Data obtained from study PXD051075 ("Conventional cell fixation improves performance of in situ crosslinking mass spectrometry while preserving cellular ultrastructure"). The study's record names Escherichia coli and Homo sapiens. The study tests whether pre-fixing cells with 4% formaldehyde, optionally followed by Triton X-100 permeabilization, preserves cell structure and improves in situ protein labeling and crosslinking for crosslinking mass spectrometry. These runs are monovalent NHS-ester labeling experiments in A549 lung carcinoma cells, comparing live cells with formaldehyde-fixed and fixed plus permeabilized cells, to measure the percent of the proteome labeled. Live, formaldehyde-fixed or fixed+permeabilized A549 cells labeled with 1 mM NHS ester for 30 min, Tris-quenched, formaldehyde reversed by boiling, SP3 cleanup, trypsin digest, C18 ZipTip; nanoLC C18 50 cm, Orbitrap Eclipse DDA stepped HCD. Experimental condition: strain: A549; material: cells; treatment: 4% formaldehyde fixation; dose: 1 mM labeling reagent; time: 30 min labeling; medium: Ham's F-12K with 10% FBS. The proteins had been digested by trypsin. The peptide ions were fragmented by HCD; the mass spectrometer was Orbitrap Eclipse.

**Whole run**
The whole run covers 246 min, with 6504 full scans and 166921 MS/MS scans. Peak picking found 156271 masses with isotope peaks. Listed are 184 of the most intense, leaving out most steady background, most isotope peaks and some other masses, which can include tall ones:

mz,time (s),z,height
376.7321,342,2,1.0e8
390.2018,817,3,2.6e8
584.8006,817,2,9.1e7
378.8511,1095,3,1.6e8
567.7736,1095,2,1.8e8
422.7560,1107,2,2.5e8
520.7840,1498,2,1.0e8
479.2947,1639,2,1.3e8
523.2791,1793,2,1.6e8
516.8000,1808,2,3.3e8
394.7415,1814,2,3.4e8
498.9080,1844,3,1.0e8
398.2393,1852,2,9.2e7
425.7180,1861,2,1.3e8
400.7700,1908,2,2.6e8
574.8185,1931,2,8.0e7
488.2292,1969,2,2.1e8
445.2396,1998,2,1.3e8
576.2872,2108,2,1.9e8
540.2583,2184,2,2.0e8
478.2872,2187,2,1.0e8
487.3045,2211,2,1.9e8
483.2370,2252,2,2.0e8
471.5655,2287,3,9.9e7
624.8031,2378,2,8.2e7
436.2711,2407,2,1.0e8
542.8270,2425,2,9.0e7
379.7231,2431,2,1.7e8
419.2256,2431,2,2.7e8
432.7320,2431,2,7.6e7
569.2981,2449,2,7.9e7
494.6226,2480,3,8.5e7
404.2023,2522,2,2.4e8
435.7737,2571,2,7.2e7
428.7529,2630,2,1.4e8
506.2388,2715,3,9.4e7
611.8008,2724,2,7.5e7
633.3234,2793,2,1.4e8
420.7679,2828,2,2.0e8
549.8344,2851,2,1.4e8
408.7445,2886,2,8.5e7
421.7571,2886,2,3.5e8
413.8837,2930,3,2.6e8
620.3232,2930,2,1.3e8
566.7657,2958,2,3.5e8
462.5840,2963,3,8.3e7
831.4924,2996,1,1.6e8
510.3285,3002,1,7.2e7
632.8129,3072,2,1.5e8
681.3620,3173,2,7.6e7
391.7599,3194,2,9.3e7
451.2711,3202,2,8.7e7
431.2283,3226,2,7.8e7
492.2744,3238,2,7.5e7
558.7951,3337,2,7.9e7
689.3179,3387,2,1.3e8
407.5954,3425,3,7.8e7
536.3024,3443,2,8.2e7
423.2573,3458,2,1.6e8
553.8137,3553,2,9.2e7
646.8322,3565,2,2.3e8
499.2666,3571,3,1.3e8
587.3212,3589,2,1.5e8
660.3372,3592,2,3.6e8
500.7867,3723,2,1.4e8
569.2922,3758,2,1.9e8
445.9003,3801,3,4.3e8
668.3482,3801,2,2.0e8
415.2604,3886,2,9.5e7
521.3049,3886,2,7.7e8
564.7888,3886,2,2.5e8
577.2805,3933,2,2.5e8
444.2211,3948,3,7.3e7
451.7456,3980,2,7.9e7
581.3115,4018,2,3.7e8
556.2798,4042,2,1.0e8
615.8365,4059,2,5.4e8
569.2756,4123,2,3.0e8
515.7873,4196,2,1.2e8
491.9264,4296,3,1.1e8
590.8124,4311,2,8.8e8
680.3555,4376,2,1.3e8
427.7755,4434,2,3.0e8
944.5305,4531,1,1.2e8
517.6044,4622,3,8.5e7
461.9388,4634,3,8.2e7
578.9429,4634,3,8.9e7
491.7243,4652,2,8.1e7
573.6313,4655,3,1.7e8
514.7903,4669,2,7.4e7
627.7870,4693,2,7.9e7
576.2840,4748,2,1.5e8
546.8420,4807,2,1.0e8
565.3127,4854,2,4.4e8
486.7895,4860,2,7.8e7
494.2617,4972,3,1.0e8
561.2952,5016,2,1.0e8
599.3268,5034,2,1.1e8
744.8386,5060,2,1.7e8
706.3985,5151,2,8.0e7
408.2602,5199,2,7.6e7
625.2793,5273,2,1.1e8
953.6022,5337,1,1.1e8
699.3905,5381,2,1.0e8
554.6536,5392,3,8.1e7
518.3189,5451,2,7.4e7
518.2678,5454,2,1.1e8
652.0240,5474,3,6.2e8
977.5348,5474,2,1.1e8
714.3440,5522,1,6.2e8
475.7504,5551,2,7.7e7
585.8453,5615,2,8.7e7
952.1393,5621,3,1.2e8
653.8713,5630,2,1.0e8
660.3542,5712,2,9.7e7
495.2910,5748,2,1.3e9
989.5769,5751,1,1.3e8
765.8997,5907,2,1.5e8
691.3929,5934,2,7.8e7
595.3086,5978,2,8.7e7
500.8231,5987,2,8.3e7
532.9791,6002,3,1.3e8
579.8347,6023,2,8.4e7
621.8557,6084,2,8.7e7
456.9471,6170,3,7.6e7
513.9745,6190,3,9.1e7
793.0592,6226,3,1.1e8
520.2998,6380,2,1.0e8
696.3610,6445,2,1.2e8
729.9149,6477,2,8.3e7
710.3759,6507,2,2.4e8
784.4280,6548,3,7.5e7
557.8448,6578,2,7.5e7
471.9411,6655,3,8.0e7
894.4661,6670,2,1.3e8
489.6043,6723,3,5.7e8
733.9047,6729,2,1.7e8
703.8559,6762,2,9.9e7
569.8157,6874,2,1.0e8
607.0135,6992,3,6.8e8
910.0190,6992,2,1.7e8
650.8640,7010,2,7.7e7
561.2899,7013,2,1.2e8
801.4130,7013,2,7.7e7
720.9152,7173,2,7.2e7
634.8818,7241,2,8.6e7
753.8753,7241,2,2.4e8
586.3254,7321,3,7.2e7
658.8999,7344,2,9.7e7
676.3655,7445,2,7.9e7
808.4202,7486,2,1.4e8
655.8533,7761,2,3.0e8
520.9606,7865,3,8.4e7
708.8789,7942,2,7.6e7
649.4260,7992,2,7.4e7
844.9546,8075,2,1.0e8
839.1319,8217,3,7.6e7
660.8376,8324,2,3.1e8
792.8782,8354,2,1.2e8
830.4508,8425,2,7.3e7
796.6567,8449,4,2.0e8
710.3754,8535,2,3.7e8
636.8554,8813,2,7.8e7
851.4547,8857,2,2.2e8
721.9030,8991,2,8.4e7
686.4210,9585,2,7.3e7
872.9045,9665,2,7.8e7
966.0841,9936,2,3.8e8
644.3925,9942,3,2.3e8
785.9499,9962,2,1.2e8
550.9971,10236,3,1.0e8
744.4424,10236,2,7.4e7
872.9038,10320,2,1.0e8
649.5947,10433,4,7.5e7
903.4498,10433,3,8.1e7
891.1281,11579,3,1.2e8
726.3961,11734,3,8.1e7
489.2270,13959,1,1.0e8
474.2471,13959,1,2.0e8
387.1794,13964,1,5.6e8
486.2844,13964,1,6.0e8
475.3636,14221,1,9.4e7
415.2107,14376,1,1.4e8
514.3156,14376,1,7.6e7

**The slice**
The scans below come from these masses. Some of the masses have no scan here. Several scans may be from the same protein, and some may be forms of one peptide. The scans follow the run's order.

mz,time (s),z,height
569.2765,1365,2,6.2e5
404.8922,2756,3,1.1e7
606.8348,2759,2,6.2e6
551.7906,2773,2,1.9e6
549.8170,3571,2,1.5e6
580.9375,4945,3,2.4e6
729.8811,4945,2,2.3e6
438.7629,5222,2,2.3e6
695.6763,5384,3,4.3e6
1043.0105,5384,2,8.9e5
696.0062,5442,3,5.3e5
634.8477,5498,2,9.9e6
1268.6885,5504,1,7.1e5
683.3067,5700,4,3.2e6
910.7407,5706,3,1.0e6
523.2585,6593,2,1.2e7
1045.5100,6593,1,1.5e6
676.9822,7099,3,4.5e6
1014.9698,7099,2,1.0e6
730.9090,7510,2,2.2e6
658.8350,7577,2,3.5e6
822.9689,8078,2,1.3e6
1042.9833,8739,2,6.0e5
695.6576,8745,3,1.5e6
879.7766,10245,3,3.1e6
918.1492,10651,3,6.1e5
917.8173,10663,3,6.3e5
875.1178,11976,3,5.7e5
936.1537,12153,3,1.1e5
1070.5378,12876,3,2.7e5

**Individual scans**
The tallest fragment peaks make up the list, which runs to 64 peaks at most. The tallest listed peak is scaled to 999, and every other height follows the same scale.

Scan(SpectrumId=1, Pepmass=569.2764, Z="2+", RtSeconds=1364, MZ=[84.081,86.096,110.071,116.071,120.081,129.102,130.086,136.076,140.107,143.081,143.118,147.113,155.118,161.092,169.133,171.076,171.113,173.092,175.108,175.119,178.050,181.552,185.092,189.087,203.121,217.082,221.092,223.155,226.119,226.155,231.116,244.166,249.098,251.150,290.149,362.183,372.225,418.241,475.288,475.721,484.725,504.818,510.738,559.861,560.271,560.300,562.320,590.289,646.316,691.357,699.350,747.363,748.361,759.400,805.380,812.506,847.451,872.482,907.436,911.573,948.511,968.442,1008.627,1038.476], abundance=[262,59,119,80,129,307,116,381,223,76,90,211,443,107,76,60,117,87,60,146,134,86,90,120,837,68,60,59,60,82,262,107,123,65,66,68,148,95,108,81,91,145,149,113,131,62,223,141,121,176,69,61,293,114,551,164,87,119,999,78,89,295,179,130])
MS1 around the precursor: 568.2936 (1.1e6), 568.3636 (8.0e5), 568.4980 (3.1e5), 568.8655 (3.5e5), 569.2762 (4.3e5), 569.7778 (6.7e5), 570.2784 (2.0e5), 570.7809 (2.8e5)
Labelled peaks:
* 147.113 = y(1)
* 475.288 = y(4)
* 562.320 = y(5)
* 691.357 = y(6)
* 907.436 = y(8)
* 1038.476 = y(9)
* 231.116 = b(2)
* 129.102 = y(1)-H2O
* 130.086 = y(1)-NH3
* 510.738 = y(9)-H2O^2
* 203.121 = a(2)
* 560.271 = precursor-H2O^2
* 84.081 = immonium K-NH3
Top candidate: VMTDESGK(prop)SK
Match probability: 90%
Runners-up: none close

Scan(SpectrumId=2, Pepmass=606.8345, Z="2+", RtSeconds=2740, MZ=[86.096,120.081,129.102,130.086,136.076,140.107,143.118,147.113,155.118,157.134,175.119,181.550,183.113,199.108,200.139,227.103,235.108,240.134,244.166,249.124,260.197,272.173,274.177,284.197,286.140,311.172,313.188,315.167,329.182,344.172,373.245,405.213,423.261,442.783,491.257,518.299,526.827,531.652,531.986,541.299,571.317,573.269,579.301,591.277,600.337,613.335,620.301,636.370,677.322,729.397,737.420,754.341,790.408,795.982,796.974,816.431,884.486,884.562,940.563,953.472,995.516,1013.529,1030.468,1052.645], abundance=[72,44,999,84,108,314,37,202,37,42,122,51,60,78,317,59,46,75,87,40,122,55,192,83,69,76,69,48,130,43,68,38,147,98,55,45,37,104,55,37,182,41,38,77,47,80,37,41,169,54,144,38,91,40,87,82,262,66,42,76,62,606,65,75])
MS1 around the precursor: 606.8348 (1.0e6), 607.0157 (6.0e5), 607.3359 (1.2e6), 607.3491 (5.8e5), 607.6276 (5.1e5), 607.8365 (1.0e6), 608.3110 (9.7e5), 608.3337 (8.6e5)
Labelled peaks:
* 147.113 = y(1)
* 260.197 = y(2)
* 423.261 = y(3)
* 636.370 = y(5)
* 737.420 = y(6)
* 884.486 = y(7)
* 1013.529 = y(8)
* 571.317 = y(9)^2
* 200.139 = b(2)
* 329.182 = b(3)
* 790.408 = b(7)
* 953.472 = b(8)
* 129.102 = y(1)-H2O
* 130.086 = y(1)-NH3
* 995.516 = y(8)-H2O
* 183.113 = b(2)-NH3
* 311.172 = b(3)-H2O
* 249.124 = internal FT
* 315.167 = internal TNV
* 405.213 = internal KEF
* 86.096 = immonium L/I
* 120.081 = immonium F
* 136.076 = immonium Y
Top candidate: AKEFTNVYIK
Match probability: 99%
Runners-up: none close

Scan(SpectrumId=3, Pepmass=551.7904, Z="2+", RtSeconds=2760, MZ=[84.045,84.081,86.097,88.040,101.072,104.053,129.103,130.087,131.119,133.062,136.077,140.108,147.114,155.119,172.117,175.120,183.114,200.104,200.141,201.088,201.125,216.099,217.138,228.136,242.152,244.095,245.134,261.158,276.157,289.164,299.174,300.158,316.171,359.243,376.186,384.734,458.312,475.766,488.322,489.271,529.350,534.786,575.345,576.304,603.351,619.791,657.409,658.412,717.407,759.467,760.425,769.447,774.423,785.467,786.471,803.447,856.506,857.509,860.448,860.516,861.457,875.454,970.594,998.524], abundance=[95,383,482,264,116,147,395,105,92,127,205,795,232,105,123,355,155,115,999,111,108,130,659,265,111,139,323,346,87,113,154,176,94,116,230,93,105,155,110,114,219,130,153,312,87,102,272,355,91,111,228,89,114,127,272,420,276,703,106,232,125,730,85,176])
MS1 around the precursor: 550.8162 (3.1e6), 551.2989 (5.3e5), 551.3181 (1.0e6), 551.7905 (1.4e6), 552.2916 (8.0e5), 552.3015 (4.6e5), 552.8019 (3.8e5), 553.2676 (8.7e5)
Labelled peaks:
* 147.114 = y(1)
* 261.158 = y(2)
* 376.186 = y(3)
* 489.271 = y(4)
* 576.304 = y(5)
* 760.425 = y(6)
* 875.454 = y(7)
* 228.136 = b(2)
* 129.103 = y(1)-H2O
* 130.087 = y(1)-NH3
* 200.141 = a(2)
* 84.081 = immonium K-NH3
* 86.097 = immonium L/I
* 88.040 = immonium D
Top candidate: NLDK(prop)SIDNK
Match probability: 90%
Runners-up: none close

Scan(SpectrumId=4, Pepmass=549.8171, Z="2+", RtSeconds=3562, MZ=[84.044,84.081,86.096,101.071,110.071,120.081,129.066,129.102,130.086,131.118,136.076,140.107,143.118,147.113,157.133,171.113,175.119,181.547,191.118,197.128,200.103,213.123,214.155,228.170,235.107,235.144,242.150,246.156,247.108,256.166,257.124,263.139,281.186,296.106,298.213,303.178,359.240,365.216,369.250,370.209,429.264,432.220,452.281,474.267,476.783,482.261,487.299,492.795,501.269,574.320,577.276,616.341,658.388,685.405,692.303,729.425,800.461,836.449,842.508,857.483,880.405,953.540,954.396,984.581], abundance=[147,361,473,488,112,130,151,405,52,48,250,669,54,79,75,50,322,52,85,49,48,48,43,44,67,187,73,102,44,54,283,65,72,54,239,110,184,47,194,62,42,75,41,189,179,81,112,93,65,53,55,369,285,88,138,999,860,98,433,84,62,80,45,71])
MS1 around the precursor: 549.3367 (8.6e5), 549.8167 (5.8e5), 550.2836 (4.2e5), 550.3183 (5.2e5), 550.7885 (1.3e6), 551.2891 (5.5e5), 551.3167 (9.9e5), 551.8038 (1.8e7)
Labelled peaks:
* 175.119 = y(1)
* 246.156 = y(2)
* 359.240 = y(3)
* 474.267 = y(4)
* 658.388 = y(5)
* 729.425 = y(6)
* 365.216 = y(6)^2
* 842.508 = y(7)
* 129.066 = b(2)
* 257.124 = b(3)
* 370.209 = b(4)
* 953.540 = y(8)-NH3
* 476.783 = y(8)-H2O^2
* 836.449 = b(8)-NH3
* 101.071 = a(2)
* 200.103 = internal AQ
* 214.155 = internal QL-CO
* 228.170 = internal AK(prop)-CO
* 242.150 = internal QL
* 256.166 = internal AK(prop)
* 369.250 = internal LAK(prop)
* 84.044 = immonium Q-NH3
* 86.096 = immonium L/I
Top candidate: GAQLAK(prop)DIAR
Match probability: 90%
Runners-up: none close

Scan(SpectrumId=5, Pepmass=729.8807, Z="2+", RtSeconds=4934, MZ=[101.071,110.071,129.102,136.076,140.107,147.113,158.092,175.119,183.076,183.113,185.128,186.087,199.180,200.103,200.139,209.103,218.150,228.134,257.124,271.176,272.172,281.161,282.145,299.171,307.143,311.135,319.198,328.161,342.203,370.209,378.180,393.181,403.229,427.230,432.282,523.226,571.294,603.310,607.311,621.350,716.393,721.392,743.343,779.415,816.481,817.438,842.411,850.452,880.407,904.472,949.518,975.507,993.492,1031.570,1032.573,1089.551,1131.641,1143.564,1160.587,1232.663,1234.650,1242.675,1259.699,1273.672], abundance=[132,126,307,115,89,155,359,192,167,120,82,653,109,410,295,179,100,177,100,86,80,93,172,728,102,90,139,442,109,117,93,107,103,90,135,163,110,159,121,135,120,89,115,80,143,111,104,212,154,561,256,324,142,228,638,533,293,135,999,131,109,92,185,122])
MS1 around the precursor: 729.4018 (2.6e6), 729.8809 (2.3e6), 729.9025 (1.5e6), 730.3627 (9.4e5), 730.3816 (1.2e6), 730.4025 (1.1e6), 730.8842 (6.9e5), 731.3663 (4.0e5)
Labelled peaks:
* 175.119 = y(1)
* 403.229 = y(3)
* 603.310 = y(5)
* 716.393 = y(6)
* 817.438 = y(7)
* 904.472 = y(8)
* 975.507 = y(9)
* 1089.551 = y(10)
* 1160.587 = y(11)
* 1273.672 = y(12)
* 186.087 = b(2)
* 299.171 = b(3)
* 370.209 = b(4)
* 1143.564 = y(11)-NH3
* 281.161 = b(3)-H2O
* 282.145 = b(3)-NH3
* 158.092 = a(2)
* 271.176 = a(3)
* 185.128 = internal AI
* 257.124 = internal ANA
Top candidate: NAIANASTLAEVER
Match probability: 99%
Runners-up: none close
Probable second peptide in the scan: AQQVSQGLDVLTAK, 2+, precursor 729.40. Ions: y(1) 147.113, b(2) 200.103, y(2) 218.150, y(3) 319.198, b(3) 328.161, b(4) 427.230, y(4) 432.282, y(8) 816.481, y(10) 1031.570

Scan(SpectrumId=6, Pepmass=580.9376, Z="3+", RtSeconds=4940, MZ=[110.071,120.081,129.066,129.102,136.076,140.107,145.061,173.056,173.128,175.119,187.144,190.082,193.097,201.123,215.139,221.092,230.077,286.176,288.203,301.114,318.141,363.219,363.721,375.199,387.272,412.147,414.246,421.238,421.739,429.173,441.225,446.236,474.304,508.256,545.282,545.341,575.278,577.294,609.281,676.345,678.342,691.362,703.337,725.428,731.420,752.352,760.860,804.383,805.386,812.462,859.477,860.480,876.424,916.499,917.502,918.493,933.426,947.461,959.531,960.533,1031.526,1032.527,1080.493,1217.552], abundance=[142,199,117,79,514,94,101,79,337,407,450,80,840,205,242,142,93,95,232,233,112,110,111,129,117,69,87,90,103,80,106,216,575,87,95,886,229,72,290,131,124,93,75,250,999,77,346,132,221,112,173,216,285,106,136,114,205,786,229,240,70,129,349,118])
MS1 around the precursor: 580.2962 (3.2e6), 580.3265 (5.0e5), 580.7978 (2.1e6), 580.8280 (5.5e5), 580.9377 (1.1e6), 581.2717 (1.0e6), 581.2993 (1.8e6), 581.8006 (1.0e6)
Labelled peaks:
* 175.119 = y(1)
* 375.199 = y(3)
* 446.236 = y(4)
* 575.278 = y(5)
* 703.337 = y(6)
* 804.383 = y(7)
* 933.426 = y(8)
* 1080.493 = y(9)
* 1217.552 = y(10)
* 609.281 = y(10)^2
* 760.860 = y(13)^2
* 221.092 = b(2)
* 752.352 = y(13)-NH3^2
* 193.097 = a(2)
* 441.225 = internal GFVH
* 110.071 = immonium H
* 120.081 = immonium F
* 136.076 = immonium Y
Top candidate: GYGFVHFETQEAAER
Match probability: 99%
Runners-up: none close
Probable second peptide in the scan: TVFSPTLPAAR, 2+, precursor 580.33. Ions: b(2) 201.123, y(4) 414.246, y(7) 725.428, y(8) 812.462, y(9) 959.531

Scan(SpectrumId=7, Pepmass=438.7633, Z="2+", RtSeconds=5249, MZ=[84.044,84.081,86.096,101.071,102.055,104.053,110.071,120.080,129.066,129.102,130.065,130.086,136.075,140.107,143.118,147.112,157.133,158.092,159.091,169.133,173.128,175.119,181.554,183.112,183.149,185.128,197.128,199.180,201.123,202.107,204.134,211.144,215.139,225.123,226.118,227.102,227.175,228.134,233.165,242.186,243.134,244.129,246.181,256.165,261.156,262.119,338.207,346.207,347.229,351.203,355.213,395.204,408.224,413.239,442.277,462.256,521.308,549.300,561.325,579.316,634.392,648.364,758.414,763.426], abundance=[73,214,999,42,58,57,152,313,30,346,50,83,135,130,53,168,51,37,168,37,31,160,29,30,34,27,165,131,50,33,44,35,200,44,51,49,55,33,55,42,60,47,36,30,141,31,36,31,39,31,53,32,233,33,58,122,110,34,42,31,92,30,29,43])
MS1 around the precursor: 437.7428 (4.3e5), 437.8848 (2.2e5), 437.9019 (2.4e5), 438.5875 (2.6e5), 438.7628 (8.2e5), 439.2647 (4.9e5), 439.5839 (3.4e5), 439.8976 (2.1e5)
Labelled peaks:
* 147.112 = y(1)
* 261.156 = y(2)
* 408.224 = y(3)
* 521.308 = y(4)
* 634.392 = y(5)
* 243.134 = b(2)
* 129.102 = y(1)-H2O
* 130.086 = y(1)-NH3
* 244.129 = y(2)-NH3
* 225.123 = b(2)-H2O
* 338.207 = b(3)-H2O
* 102.055 = a(1)
* 215.139 = a(2)
* 199.180 = internal LL-CO
* 227.175 = internal LL
* 262.119 = internal FN
* 84.044 = immonium E-H2O
* 84.081 = immonium K-NH3
* 86.096 = immonium L/I
* 120.080 = immonium F
Top candidate: ELLIFNK
Match probability: 90%
Runners-up: none close

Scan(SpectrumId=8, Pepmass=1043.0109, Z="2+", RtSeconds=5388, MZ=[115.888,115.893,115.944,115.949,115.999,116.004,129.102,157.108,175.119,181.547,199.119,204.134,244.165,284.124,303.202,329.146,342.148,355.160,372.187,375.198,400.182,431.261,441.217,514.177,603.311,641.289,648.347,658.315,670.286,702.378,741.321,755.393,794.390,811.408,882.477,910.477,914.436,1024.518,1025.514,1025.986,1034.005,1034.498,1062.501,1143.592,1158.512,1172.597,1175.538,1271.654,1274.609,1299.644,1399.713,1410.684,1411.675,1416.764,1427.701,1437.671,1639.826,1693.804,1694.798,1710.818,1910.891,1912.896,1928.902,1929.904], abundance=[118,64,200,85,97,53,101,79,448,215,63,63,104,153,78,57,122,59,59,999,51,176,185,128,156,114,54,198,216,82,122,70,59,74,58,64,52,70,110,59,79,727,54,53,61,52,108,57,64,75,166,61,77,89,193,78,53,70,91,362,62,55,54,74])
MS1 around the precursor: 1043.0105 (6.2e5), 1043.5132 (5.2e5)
Labelled peaks:
* 175.119 = y(1)
* 375.198 = y(3)
* 658.315 = y(6)
* 914.436 = y(8)
* 1175.538 = y(10)
* 1274.609 = y(11)
* 1437.671 = y(12)
* 1928.902 = y(17)
* 648.347 = b(6)
* 811.408 = b(7)
* 910.477 = b(8)
* 1024.518 = b(9)
* 1299.644 = b(11)
* 1427.701 = b(12)
* 1710.818 = b(15)
* 1910.891 = b(17)
* 157.108 = y(1)-H2O
* 641.289 = y(6)-NH3
* 1158.512 = y(10)-NH3
* 794.390 = b(7)-NH3
* 1410.684 = b(12)-NH3
* 1693.804 = b(15)-NH3
* 882.477 = a(8)
* 1271.654 = a(11)
* 1399.713 = a(12)
* 1034.005 = precursor-H2O^2
* 1034.498 = precursor-NH3^2
* 284.124 = internal PAD
* 355.160 = internal PADA
* 1411.675 = b(12)-NH3+i
* 1694.798 = b(15)-NH3+i
* 1929.904 = y(17)+i
Top candidate: RSLGYAYVNFQQPADAER
Match probability: 99%
Runners-up: none close

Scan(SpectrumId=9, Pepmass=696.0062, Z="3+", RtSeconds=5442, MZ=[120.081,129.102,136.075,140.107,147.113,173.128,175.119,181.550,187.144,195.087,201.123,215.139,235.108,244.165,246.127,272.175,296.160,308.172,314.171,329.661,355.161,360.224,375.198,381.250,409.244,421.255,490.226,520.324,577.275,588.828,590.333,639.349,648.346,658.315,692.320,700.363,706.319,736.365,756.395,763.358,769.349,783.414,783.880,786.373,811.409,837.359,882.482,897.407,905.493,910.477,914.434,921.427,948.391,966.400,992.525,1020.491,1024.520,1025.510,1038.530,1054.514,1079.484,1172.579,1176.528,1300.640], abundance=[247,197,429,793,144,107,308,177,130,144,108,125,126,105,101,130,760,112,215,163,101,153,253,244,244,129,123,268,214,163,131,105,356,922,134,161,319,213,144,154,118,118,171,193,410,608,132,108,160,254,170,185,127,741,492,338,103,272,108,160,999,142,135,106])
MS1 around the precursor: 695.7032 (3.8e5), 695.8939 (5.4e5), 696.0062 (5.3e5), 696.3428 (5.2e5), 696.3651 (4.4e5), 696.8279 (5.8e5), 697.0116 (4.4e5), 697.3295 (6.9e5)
Relative to scan 8, this peptide measures about 0.99 Da heavier. Recurring here: scan 8's b(6), b(7), b(8), y(1), y(3), y(6) and y(8). Moved by the same mass: scan 8's b(9) to 1025.510, b(11) to 1300.640, y(10) to 1176.528.
Labelled peaks:
* 175.119 = y(1)
* 375.198 = y(3)
* 490.226 = y(4)
* 658.315 = y(6)
* 329.661 = y(6)^2
* 786.373 = y(7)
* 914.434 = y(8)
* 1176.528 = y(10)
* 648.346 = b(6)
* 811.409 = b(7)
* 910.477 = b(8)
* 1025.510 = b(9)
* 1172.579 = b(10)
* 1300.640 = b(11)
* 769.349 = y(7)-NH3
* 897.407 = y(8)-NH3
* 783.414 = a(7)
* 882.482 = a(8)
* 355.161 = internal PADA
* 120.081 = immonium F
* 136.075 = immonium Y
Top candidate: RSLGYAYVN(deam)FQQPADAER
Match probability: 95%
Runners-up: none close

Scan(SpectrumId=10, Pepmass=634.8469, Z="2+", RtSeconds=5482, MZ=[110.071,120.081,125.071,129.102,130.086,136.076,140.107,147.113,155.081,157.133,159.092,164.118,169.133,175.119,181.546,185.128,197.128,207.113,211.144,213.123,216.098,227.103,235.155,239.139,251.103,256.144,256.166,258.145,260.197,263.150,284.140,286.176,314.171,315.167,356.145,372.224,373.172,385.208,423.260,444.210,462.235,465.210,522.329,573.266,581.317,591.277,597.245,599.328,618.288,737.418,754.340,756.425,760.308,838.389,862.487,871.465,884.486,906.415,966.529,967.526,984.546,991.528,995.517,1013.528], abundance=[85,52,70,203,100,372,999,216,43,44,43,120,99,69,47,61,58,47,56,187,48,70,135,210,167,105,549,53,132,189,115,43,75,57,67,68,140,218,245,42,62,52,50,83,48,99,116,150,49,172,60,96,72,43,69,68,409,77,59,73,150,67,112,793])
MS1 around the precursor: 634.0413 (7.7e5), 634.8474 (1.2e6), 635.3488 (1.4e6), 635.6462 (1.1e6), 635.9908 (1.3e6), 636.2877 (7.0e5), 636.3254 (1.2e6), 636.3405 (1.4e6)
Against scan 2, the neutral mass is about 56.02 Da heavier. Shared peaks include scan 2's y(1), y(2), y(3), y(6), y(7) and y(8). Moved by the same mass, divided by the ion's charge: that scan's b(2) to 256.166, b(3) to 385.208, y(9)^2 to 599.328.
Labelled peaks:
* 147.113 = y(1)
* 260.197 = y(2)
* 423.260 = y(3)
* 522.329 = y(4)
* 737.418 = y(6)
* 884.486 = y(7)
* 1013.528 = y(8)
* 599.328 = y(9)^2
* 256.166 = b(2)
* 385.208 = b(3)
* 129.102 = y(1)-H2O
* 130.086 = y(1)-NH3
* 995.517 = y(8)-H2O
* 239.139 = b(2)-NH3
* 216.098 = internal TN
* 286.176 = internal K(prop)E-CO
* 314.171 = internal K(prop)E
* 315.167 = internal TNV
* 462.235 = internal FTNV
* 120.081 = immonium F
* 136.076 = immonium Y
Top candidate: AK(prop)EFTNVYIK
Match probability: 90%
Runners-up: none close

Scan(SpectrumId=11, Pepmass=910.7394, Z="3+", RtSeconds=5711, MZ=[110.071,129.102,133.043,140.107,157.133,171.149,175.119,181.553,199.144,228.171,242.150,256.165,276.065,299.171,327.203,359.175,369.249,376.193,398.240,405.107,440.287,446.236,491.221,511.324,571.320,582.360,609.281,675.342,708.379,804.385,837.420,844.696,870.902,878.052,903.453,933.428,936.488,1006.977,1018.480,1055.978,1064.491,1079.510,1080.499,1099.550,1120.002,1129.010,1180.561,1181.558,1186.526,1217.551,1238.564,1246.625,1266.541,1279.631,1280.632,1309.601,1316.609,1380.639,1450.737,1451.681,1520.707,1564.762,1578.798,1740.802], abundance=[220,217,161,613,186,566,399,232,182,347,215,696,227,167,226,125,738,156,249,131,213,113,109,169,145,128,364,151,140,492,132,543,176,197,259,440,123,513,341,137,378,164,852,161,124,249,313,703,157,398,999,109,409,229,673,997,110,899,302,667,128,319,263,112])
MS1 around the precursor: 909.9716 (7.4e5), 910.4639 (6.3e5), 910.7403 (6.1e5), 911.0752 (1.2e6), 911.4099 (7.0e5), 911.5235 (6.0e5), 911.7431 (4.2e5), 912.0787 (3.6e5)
Compared with scan 6, this peptide measures about 989.41 Da heavier. The peaks in common include scan 6's y(1), y(4), y(7), y(8), y(9), y(10) and y(10)^2.
Labelled peaks:
* 175.119 = y(1)
* 446.236 = y(4)
* 804.385 = y(7)
* 933.428 = y(8)
* 1080.499 = y(9)
* 1217.551 = y(10)
* 609.281 = y(10)^2
* 1520.707 = y(13)
* 1740.802 = y(15)
* 870.902 = y(15)^2
* 1006.977 = y(18)^2
* 1064.491 = y(19)^2
* 1129.010 = y(20)^2
* 1186.526 = y(21)^2
* 1266.541 = y(22)^2
* 844.696 = y(22)^3
* 199.144 = b(2)
* 359.175 = b(3)
* 1055.978 = y(19)-NH3^2
* 1120.002 = y(20)-H2O^2
* 171.149 = a(2)
* 405.107 = internal C(cam)DE
* 110.071 = immonium H
* 133.043 = immonium C(cam)
Top candidate: VVC(cam)DEN(deam)GSKGYGFVHFETQEAAER
Match probability: 99%
Runners-up: none close

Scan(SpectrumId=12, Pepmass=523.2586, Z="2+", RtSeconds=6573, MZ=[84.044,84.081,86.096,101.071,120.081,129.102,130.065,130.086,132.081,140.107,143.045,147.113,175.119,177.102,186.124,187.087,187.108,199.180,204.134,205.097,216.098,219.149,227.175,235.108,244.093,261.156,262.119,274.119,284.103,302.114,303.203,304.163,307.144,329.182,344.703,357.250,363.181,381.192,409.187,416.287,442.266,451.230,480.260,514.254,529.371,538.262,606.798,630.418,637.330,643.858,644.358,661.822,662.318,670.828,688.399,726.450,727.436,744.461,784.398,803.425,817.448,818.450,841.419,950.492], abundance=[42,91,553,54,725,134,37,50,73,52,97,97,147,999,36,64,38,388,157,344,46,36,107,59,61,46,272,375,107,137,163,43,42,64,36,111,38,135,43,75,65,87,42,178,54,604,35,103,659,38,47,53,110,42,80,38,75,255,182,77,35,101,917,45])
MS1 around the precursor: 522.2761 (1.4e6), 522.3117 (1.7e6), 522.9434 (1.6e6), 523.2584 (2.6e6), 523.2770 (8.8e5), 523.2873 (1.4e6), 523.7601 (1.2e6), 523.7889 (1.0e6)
Labelled peaks:
* 175.119 = y(1)
* 304.163 = y(2)
* 451.230 = y(3)
* 538.262 = y(4)
* 637.330 = y(5)
* 784.398 = y(6)
* 841.419 = y(7)
* 205.097 = b(2)
* 262.119 = b(3)
* 409.187 = b(4)
* 187.087 = b(2)-H2O
* 177.102 = a(2)
* 381.192 = a(4)
* 514.254 = precursor-H2O^2
* 187.108 = internal VS
* 235.108 = internal SF
* 84.044 = immonium E-H2O
* 120.081 = immonium F
Top candidate: GFGFVSFER
Match probability: 99%
Runners-up: none close
Probable second peptide in the scan: DWNTLIVGK, 2+, precursor 523.29. Ions: y(1) 147.113, y(2) 204.134, b(2) 302.114, y(3) 303.203, y(4) 416.287, y(5) 529.371, y(6) 630.418, y(7) 744.461

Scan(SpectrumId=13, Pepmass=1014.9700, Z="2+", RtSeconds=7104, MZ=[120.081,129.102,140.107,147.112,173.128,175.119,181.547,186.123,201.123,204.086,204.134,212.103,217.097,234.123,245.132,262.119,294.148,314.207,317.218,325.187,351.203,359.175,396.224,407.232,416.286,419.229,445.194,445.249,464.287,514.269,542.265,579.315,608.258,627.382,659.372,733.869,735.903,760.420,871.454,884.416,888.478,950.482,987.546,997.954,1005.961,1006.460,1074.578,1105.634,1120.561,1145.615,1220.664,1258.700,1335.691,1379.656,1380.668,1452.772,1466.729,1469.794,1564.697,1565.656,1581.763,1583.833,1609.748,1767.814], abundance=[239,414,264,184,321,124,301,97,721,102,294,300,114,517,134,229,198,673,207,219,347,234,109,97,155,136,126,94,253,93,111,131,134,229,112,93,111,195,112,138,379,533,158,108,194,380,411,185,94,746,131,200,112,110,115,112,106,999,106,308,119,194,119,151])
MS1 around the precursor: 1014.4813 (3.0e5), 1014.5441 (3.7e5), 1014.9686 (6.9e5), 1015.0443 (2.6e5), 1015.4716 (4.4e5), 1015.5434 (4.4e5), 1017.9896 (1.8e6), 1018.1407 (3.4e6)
Labelled peaks:
* 147.112 = y(1)
* 204.134 = y(2)
* 351.203 = y(3)
* 464.287 = y(4)
* 579.315 = y(5)
* 1105.634 = y(9)
* 1220.664 = y(10)
* 1335.691 = y(11)
* 1466.729 = y(12)
* 733.869 = y(12)^2
* 1581.763 = y(13)
* 1767.814 = y(15)
* 884.416 = y(15)^2
* 262.119 = b(2)
* 1565.656 = b(13)
* 129.102 = y(1)-H2O
* 186.123 = y(2)-H2O
* 234.123 = a(2)
* 1005.961 = precursor-H2O^2
* 1006.460 = precursor-NH3^2
* 120.081 = immonium F
Top candidate: NFGEDMDDERLKDLFGK
Match probability: 99%
Runners-up: none close
Probable second peptide in the scan: TVLMNPNIASVQTNEVGLK, 2+, precursor 1014.54. Ions: b(2) 201.123, b(3) 314.207, y(3) 317.218, y(4) 416.286, b(4) 445.249, y(6) 659.372, y(7) 760.420, y(8) 888.478, y(9) 987.546, y(10) 1074.578, y(11) 1145.615, y(12) 1258.700, y(14) 1469.794, y(15) 1583.833

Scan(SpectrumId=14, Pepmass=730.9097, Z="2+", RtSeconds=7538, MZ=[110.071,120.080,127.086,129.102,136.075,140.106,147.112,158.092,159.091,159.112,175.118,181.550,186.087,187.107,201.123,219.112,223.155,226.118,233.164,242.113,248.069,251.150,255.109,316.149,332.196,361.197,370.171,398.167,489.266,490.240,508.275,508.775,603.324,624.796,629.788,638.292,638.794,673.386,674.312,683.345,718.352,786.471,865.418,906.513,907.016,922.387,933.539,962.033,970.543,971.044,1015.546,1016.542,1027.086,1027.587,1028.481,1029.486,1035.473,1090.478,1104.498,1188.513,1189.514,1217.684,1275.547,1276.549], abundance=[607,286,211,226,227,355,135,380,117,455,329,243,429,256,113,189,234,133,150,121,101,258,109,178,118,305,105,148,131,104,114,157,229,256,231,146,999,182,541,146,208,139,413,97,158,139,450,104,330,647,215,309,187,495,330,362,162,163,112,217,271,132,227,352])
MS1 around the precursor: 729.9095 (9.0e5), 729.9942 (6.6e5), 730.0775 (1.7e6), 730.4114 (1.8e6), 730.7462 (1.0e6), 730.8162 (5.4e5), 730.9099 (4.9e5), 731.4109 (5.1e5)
Labelled peaks:
* 147.112 = y(1)
* 489.266 = y(4)
* 673.386 = y(5)
* 786.471 = y(6)
* 933.539 = y(7)
* 1217.684 = y(10)
* 129.102 = y(1)-H2O
* 226.118 = b(3)-H2O
* 398.167 = b(5)-NH3
* 120.080 = immonium F
Top candidate: SGVGNIFIK(prop)NLDK
Match probability: 40%
Runners-up: none close

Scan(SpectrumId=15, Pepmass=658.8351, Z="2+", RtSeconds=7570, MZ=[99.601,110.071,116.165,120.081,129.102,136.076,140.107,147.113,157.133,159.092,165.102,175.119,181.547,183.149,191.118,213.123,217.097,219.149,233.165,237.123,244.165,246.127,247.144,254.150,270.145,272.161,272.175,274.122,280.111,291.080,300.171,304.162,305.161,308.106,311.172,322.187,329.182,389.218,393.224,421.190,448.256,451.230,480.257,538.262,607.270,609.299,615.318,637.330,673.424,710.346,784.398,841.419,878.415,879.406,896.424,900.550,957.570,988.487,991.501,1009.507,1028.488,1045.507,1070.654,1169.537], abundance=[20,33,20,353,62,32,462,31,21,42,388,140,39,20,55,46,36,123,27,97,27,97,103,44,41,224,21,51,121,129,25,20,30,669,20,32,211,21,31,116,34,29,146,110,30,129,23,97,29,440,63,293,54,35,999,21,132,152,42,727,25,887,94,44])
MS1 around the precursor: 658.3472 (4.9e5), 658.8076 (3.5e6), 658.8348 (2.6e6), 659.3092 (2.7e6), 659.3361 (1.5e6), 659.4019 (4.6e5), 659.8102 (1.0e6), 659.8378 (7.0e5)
Compared with scan 12, the neutral mass is about 271.15 Da heavier. Shared peaks include that scan's y(1), y(2), y(3), y(4), y(5), y(6) and y(7).
Labelled peaks:
* 175.119 = y(1)
* 304.162 = y(2)
* 451.230 = y(3)
* 538.262 = y(4)
* 637.330 = y(5)
* 784.398 = y(6)
* 841.419 = y(7)
* 988.487 = y(8)
* 1045.507 = y(9)
* 615.318 = y(10)^2
* 272.161 = b(2)
* 329.182 = b(3)
* 1028.488 = y(9)-NH3
* 254.150 = b(2)-H2O
* 311.172 = b(3)-H2O
* 244.165 = a(2)
* 389.218 = internal K(prop)GF
* 120.081 = immonium F
Top candidate: SK(prop)GFGFVSFER
Match probability: 90%
Runners-up: none close

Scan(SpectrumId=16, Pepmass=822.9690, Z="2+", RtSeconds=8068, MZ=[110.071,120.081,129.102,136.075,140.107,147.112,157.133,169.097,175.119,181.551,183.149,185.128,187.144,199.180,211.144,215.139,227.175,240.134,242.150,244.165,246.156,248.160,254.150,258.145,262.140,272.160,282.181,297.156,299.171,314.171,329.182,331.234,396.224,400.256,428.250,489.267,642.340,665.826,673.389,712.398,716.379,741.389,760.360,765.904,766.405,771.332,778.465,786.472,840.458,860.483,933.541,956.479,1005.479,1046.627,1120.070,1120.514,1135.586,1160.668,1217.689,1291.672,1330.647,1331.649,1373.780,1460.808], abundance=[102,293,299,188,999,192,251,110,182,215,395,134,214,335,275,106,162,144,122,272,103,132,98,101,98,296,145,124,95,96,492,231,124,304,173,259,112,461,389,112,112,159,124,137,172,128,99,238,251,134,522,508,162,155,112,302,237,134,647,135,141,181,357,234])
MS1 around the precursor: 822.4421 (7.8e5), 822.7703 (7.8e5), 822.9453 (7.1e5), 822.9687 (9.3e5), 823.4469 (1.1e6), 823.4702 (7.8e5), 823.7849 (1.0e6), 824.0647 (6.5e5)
Labelled peaks:
* 147.112 = y(1)
* 262.140 = y(2)
* 489.267 = y(4)
* 673.389 = y(5)
* 786.472 = y(6)
* 933.541 = y(7)
* 1046.627 = y(8)
* 1160.668 = y(9)
* 1217.689 = y(10)
* 1373.780 = y(12)
* 1460.808 = y(13)
* 272.160 = b(2)
* 329.182 = b(3)
* 428.250 = b(4)
* 712.398 = b(7)
* 129.102 = y(1)-H2O
* 254.150 = b(2)-H2O
* 157.133 = a(1)
* 244.165 = a(2)
* 400.256 = a(4)
* 120.081 = immonium F
Top candidate: K(prop)SGVGNIFIK(prop)NLDK
Match probability: 85%
Runners-up: none close

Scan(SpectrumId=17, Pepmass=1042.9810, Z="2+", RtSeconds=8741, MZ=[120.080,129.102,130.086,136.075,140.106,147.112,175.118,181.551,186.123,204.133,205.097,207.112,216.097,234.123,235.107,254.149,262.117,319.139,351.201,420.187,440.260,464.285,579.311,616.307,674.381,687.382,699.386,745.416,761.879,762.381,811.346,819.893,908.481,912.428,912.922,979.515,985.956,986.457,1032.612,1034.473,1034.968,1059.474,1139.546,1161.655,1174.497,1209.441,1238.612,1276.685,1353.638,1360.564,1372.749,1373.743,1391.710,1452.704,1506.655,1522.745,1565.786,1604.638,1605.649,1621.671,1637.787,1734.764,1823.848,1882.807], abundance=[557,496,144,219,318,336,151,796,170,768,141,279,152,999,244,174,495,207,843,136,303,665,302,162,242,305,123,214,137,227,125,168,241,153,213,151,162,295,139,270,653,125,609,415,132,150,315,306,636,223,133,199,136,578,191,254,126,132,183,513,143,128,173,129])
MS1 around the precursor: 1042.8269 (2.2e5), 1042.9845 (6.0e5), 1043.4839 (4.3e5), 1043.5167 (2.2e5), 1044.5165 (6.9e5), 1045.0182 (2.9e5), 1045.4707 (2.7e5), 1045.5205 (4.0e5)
Against scan 13, this peptide measures about 56.02 Da heavier. Recurring here: that scan's b(2), y(1), y(2), y(3), y(4) and y(5). Moved by the same mass: that scan's b(13) to 1621.671, y(9) to 1161.655, y(10) to 1276.685, y(11) to 1391.710, y(12) to 1522.745.
Labelled peaks:
* 147.112 = y(1)
* 204.133 = y(2)
* 351.201 = y(3)
* 464.285 = y(4)
* 579.311 = y(5)
* 1032.612 = y(8)
* 1161.655 = y(9)
* 1276.685 = y(10)
* 1391.710 = y(11)
* 1522.745 = y(12)
* 761.879 = y(12)^2
* 1637.787 = y(13)
* 1823.848 = y(15)
* 912.428 = y(15)^2
* 985.956 = y(16)^2
* 262.117 = b(2)
* 319.139 = b(3)
* 1209.441 = b(10)
* 1506.655 = b(12)
* 1621.671 = b(13)
* 811.346 = b(13)^2
* 1734.764 = b(14)
* 129.102 = y(1)-H2O
* 130.086 = y(1)-NH3
* 186.123 = y(2)-H2O
* 745.416 = y(6)-H2O
* 1604.638 = b(13)-NH3
* 234.123 = a(2)
* 1034.473 = precursor-NH3^2
* 205.097 = internal FG
* 120.080 = immonium F
* 762.381 = y(12)^2+i
* 912.922 = y(15)^2+i
* 986.457 = y(16)^2+i
* 1034.968 = precursor-NH3^2+i
* 1605.649 = b(13)-NH3+i
Top candidate: NFGEDMDDERLK(prop)DLFGK
Match probability: 90%
Runners-up: none close

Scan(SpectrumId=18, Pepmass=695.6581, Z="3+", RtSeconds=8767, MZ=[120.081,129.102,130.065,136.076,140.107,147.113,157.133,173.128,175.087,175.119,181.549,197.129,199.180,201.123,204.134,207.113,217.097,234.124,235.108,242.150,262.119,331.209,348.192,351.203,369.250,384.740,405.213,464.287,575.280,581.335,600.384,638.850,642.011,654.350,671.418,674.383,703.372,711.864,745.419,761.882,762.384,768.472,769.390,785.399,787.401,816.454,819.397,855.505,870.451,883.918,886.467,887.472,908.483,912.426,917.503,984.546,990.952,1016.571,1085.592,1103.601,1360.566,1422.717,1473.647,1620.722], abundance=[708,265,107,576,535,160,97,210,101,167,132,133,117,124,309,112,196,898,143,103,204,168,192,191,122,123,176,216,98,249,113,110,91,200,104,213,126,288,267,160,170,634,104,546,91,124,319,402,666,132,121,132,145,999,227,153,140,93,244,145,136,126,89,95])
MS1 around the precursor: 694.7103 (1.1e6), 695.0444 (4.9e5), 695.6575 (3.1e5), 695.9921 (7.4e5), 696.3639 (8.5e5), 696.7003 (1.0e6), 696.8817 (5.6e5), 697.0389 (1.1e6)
Same neutral mass as scan 17, in a different charge state and at about the same time. The peaks in common include scan 17's b(2), y(1), y(2), y(3), y(4), y(12)^2 and y(15)^2.
Labelled peaks:
* 147.113 = y(1)
* 204.134 = y(2)
* 351.203 = y(3)
* 464.287 = y(4)
* 581.335 = y(9)^2
* 638.850 = y(10)^2
* 761.882 = y(12)^2
* 819.397 = y(13)^2
* 883.918 = y(14)^2
* 912.426 = y(15)^2
* 262.119 = b(2)
* 129.102 = y(1)-H2O
* 745.419 = y(6)-H2O
* 234.124 = a(2)
* 120.081 = immonium F
* 762.384 = y(12)^2+i
Top candidate: NFGEDMDDERLK(prop)DLFGK
Match probability: 85%
Runners-up: none close

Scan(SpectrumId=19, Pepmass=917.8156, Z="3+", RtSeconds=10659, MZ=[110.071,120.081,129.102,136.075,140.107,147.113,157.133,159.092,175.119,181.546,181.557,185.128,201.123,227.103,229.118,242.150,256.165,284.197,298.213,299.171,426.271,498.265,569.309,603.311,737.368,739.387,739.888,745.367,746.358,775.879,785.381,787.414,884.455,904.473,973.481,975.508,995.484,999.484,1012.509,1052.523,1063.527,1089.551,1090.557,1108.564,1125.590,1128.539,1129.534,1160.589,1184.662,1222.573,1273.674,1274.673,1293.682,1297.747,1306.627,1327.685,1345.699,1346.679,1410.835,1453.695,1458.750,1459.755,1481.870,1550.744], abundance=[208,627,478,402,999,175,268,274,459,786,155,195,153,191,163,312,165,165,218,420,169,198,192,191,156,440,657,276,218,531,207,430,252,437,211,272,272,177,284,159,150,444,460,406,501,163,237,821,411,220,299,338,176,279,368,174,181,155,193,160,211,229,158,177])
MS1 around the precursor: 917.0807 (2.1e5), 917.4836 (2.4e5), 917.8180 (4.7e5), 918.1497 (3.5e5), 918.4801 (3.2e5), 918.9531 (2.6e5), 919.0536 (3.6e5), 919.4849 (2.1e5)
Labelled peaks:
* 175.119 = y(1)
* 603.311 = y(5)
* 904.473 = y(8)
* 975.508 = y(9)
* 1089.551 = y(10)
* 1160.589 = y(11)
* 1273.674 = y(12)
* 1458.750 = y(14)
* 995.484 = b(11)
* 1108.564 = b(12)
* 739.387 = b(15)^2
* 1327.685 = y(13)-NH3
* 1090.557 = b(12)-H2O
* 1274.673 = b(13)-H2O
* 1459.755 = b(15)-H2O
* 787.414 = b(16)-NH3^2
* 256.165 = internal AIA
* 299.171 = internal NAI
* 739.888 = b(15)^2+i
Top candidate: KGGPSPGDVEAIK(prop)NAIANASTLAEVER via the M+1 peak
Match probability: 35%
Runners-up: none close

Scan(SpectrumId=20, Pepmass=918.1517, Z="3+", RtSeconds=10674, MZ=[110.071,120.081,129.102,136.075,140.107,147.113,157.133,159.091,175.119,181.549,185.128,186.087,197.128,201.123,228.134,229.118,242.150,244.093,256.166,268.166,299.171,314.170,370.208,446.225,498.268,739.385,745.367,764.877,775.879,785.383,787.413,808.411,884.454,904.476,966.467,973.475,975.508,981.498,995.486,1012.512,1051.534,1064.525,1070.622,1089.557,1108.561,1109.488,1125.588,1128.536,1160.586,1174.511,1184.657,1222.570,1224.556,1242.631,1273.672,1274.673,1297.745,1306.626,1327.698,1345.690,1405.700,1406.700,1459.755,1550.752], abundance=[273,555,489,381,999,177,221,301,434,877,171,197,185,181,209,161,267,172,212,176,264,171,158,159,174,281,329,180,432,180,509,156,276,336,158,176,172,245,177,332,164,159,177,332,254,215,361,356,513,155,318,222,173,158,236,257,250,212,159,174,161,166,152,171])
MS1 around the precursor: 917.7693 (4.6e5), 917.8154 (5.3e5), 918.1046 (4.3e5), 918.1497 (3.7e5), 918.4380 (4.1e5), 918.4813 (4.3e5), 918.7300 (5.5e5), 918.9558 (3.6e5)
Labelled peaks:
* 175.119 = y(1)
* 904.476 = y(8)
* 975.508 = y(9)
* 1089.557 = y(10)
* 1160.586 = y(11)
* 1273.672 = y(12)
* 995.486 = b(11)
* 1108.561 = b(12)
* 739.385 = b(15)^2
* 1274.673 = b(13)-H2O
* 1459.755 = b(15)-H2O
* 787.413 = b(16)-NH3^2
* 256.166 = internal AIA
* 299.171 = internal NAI
* 314.170 = internal EAI
* 370.208 = internal K(prop)NA
Top candidate: KGGPSPGDVEAIK(prop)NAIANASTLAEVER via the M+2 peak
Match probability: 25%
Runners-up: K(prop)GGPSPGDVEAIKNAIANASTLAEVER via the M+2 peak (10%)
These differ only in where the modification sits.

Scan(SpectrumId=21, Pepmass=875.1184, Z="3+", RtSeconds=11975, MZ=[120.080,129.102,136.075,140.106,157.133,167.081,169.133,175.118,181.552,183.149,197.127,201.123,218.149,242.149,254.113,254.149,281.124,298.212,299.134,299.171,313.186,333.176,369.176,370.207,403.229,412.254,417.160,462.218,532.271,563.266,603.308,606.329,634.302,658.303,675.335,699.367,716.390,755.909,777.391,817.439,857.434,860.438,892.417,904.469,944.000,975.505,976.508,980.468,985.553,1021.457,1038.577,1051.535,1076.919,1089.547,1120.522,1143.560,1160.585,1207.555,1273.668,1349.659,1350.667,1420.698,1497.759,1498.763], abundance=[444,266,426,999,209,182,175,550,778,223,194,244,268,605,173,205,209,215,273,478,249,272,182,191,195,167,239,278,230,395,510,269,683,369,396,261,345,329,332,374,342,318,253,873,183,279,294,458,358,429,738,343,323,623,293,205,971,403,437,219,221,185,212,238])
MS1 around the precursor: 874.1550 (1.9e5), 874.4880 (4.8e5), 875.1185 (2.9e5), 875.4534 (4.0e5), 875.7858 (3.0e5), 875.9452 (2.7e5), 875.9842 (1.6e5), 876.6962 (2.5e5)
Labelled peaks:
* 175.118 = y(1)
* 403.229 = y(3)
* 532.271 = y(4)
* 603.308 = y(5)
* 716.390 = y(6)
* 817.439 = y(7)
* 904.469 = y(8)
* 975.505 = y(9)
* 1089.547 = y(10)
* 1160.585 = y(11)
* 1273.668 = y(12)
* 299.134 = b(4)
* 980.468 = b(11)
* 1349.659 = b(14)
* 675.335 = b(14)^2
* 699.367 = y(6)-NH3
* 1143.560 = y(11)-NH3
* 281.124 = b(4)-H2O
* 299.171 = internal NAI
* 369.176 = internal PGDV
* 370.207 = internal K(prop)NA
* 412.254 = internal IK(prop)N
* 976.508 = y(9)+i
* 1350.667 = b(14)+i
Top candidate: GGPSPGDVEAIK(prop)NAIANASTLAEVER via the M+1 peak
Match probability: 90%
Runners-up: none close

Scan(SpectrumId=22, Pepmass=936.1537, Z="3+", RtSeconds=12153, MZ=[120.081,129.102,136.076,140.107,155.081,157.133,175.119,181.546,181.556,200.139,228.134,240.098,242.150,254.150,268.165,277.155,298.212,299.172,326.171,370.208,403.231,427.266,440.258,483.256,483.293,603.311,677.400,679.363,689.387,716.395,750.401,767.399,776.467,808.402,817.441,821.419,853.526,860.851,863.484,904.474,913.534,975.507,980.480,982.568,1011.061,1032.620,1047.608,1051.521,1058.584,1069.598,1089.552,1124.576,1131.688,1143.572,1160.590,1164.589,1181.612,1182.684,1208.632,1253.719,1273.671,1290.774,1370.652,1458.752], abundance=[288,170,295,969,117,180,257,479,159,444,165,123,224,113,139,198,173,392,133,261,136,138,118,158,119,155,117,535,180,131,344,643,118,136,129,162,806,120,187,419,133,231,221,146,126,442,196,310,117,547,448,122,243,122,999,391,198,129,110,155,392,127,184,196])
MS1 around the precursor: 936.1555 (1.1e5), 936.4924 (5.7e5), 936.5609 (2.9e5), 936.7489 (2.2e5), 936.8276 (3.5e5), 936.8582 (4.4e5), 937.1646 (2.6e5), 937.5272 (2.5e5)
Compared with scan 5, the neutral mass is about 1347.69 Da heavier. Recurring here: that scan's y(5), y(6), y(7), y(8), y(9), y(10), y(11) and y(12).
Labelled peaks:
* 175.119 = y(1)
* 403.231 = y(3)
* 603.311 = y(5)
* 716.395 = y(6)
* 817.441 = y(7)
* 904.474 = y(8)
* 975.507 = y(9)
* 1089.552 = y(10)
* 1160.590 = y(11)
* 1273.671 = y(12)
* 1458.752 = y(14)
* 242.150 = b(2)
* 299.172 = b(3)
* 483.256 = b(5)
* 1164.589 = b(12)
* 767.399 = b(15)^2
* 1143.572 = y(11)-NH3
* 157.133 = a(1)
* 370.208 = internal K(prop)NA
* 483.293 = internal AIK(prop)N
Top candidate: K(prop)GGPSPGDVEAIK(prop)NAIANASTLAEVER
Match probability: 65%
Runners-up: (prop)-KGGPSPGDVEAIK(prop)NAIANASTLAEVER (15%)
These differ only in where the modification sits.

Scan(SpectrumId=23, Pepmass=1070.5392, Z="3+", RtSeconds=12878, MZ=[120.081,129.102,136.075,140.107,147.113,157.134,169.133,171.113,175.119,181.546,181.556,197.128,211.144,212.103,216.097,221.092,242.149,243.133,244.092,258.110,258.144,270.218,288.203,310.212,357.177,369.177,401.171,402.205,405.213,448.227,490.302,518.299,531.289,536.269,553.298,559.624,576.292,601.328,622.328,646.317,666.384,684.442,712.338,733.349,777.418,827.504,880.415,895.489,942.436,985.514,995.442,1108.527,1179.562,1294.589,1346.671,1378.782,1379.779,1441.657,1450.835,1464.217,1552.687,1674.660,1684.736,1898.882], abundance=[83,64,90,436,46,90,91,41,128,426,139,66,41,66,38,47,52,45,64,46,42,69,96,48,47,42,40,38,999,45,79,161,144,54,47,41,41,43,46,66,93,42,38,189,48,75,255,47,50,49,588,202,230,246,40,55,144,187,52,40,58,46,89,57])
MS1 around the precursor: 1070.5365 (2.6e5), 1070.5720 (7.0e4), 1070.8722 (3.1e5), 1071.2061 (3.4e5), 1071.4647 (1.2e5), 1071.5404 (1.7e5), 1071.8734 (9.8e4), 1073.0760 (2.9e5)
Labelled peaks:
* 175.119 = y(1)
* 288.203 = y(2)
* 531.289 = y(4)
* 646.317 = y(5)
* 733.349 = y(6)
* 880.415 = y(7)
* 995.442 = y(8)
* 1108.527 = y(9)
* 1179.562 = y(10)
* 1294.589 = y(11)
* 1441.657 = y(12)
* 1684.736 = y(14)
* 1898.882 = y(16)
* 1346.671 = y(24)^2
* 221.092 = b(2)
* 405.213 = b(3)
* 518.299 = b(4)
* 827.504 = b(7)
* 1552.687 = y(13)-NH3
* 490.302 = a(4)
* 169.133 = internal PV-CO
* 171.113 = internal LG
* 197.128 = internal PV
* 211.144 = internal IP
* 216.097 = internal EN-CO
* 242.149 = internal LGA
* 243.133 = internal IE
* 244.092 = internal EN
* 310.212 = internal IPV
* 357.177 = internal IEN
* 553.298 = internal PVIEN
* 666.384 = internal PVIENL
* 120.081 = immonium F
* 136.075 = immonium Y
Top candidate: GYK(prop)IPVIENLGATLDQFDAIDFSDNEIR
Match probability: 90%
Runners-up: none close

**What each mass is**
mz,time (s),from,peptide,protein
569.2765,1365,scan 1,VMTDESGK(prop)SK,PABPC1 (or a close relative)
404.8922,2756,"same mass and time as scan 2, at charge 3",AKEFTNVYIK,PABPC1 (or a close relative)
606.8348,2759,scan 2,AKEFTNVYIK,PABPC1 (or a close relative)
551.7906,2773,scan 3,NLDK(prop)SIDNK,PABPC1 (or a close relative)
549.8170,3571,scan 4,GAQLAK(prop)DIAR,SNRPA1
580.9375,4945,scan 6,GYGFVHFETQEAAER,PABPC1
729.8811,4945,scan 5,NAIANASTLAEVER,SNRPA1
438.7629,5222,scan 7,ELLIFNK,PARP1
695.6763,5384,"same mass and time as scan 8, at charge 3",RSLGYAYVNFQQPADAER,PABPC1 (or a close relative)
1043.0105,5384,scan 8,RSLGYAYVNFQQPADAER,PABPC1 (or a close relative)
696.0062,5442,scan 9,RSLGYAYVN(deam)FQQPADAER,PABPC1 (or a close relative)
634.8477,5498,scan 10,AK(prop)EFTNVYIK,PABPC1 (or a close relative)
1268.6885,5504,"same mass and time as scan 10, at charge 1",AK(prop)EFTNVYIK,PABPC1 (or a close relative)
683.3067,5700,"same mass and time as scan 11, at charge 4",VVC(cam)DEN(deam)GSKGYGFVHFETQEAAER,PABPC1
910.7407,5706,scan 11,VVC(cam)DEN(deam)GSKGYGFVHFETQEAAER,PABPC1
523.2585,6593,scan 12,GFGFVSFER,PABPC1 (or a close relative)
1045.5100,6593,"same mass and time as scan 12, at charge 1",GFGFVSFER,PABPC1 (or a close relative)
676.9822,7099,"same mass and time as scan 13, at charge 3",NFGEDMDDERLKDLFGK,PABPC1 (or a close relative)
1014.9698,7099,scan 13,NFGEDMDDERLKDLFGK,PABPC1 (or a close relative)
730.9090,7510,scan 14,SGVGNIFIK(prop)NLDK (only a guess),"PABPC1 (or a close relative), if the peptide is right"
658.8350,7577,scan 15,SK(prop)GFGFVSFER,PABPC1 (or a close relative)
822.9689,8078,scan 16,K(prop)SGVGNIFIK(prop)NLDK,PABPC1 (or a close relative)
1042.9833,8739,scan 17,NFGEDMDDERLK(prop)DLFGK,PABPC1 (or a close relative)
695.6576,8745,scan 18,NFGEDMDDERLK(prop)DLFGK,PABPC1 (or a close relative)
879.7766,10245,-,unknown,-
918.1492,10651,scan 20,KGGPSPGDVEAIK(prop)NAIANASTLAEVER via the M+2 peak (only a guess),"SNRPA1, if the peptide is right"
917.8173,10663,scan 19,KGGPSPGDVEAIK(prop)NAIANASTLAEVER via the M+1 peak (only a guess),"SNRPA1, if the peptide is right"
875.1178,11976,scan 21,GGPSPGDVEAIK(prop)NAIANASTLAEVER via the M+1 peak,SNRPA1
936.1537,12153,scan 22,K(prop)GGPSPGDVEAIK(prop)NAIANASTLAEVER (site uncertain),SNRPA1
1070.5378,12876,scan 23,GYK(prop)IPVIENLGATLDQFDAIDFSDNEIR,SNRPA1

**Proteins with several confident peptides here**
- Scans 1, 2, 3, 6, 8, 9, 10, 11, 12, 13, 15, 16, 17 and 18: 10 peptides of Polyadenylate-binding protein 1 (PABPC1, P11940). These scans cover residues 50-67, 95-113, 130-153, 187-213 and 222-240 of its 636 residues. 8 of the peptides could also come from a close relative. Scan 14 may belong here too.
- Scans 4, 5, 21, 22 and 23: 5 peptides of U2 small nuclear ribonucleoprotein A' (SNRPA1, P09661). These scans cover residues 28-55, 167-176 and 193-219 of its 255 residues. Scans 19 and 20 may belong here too.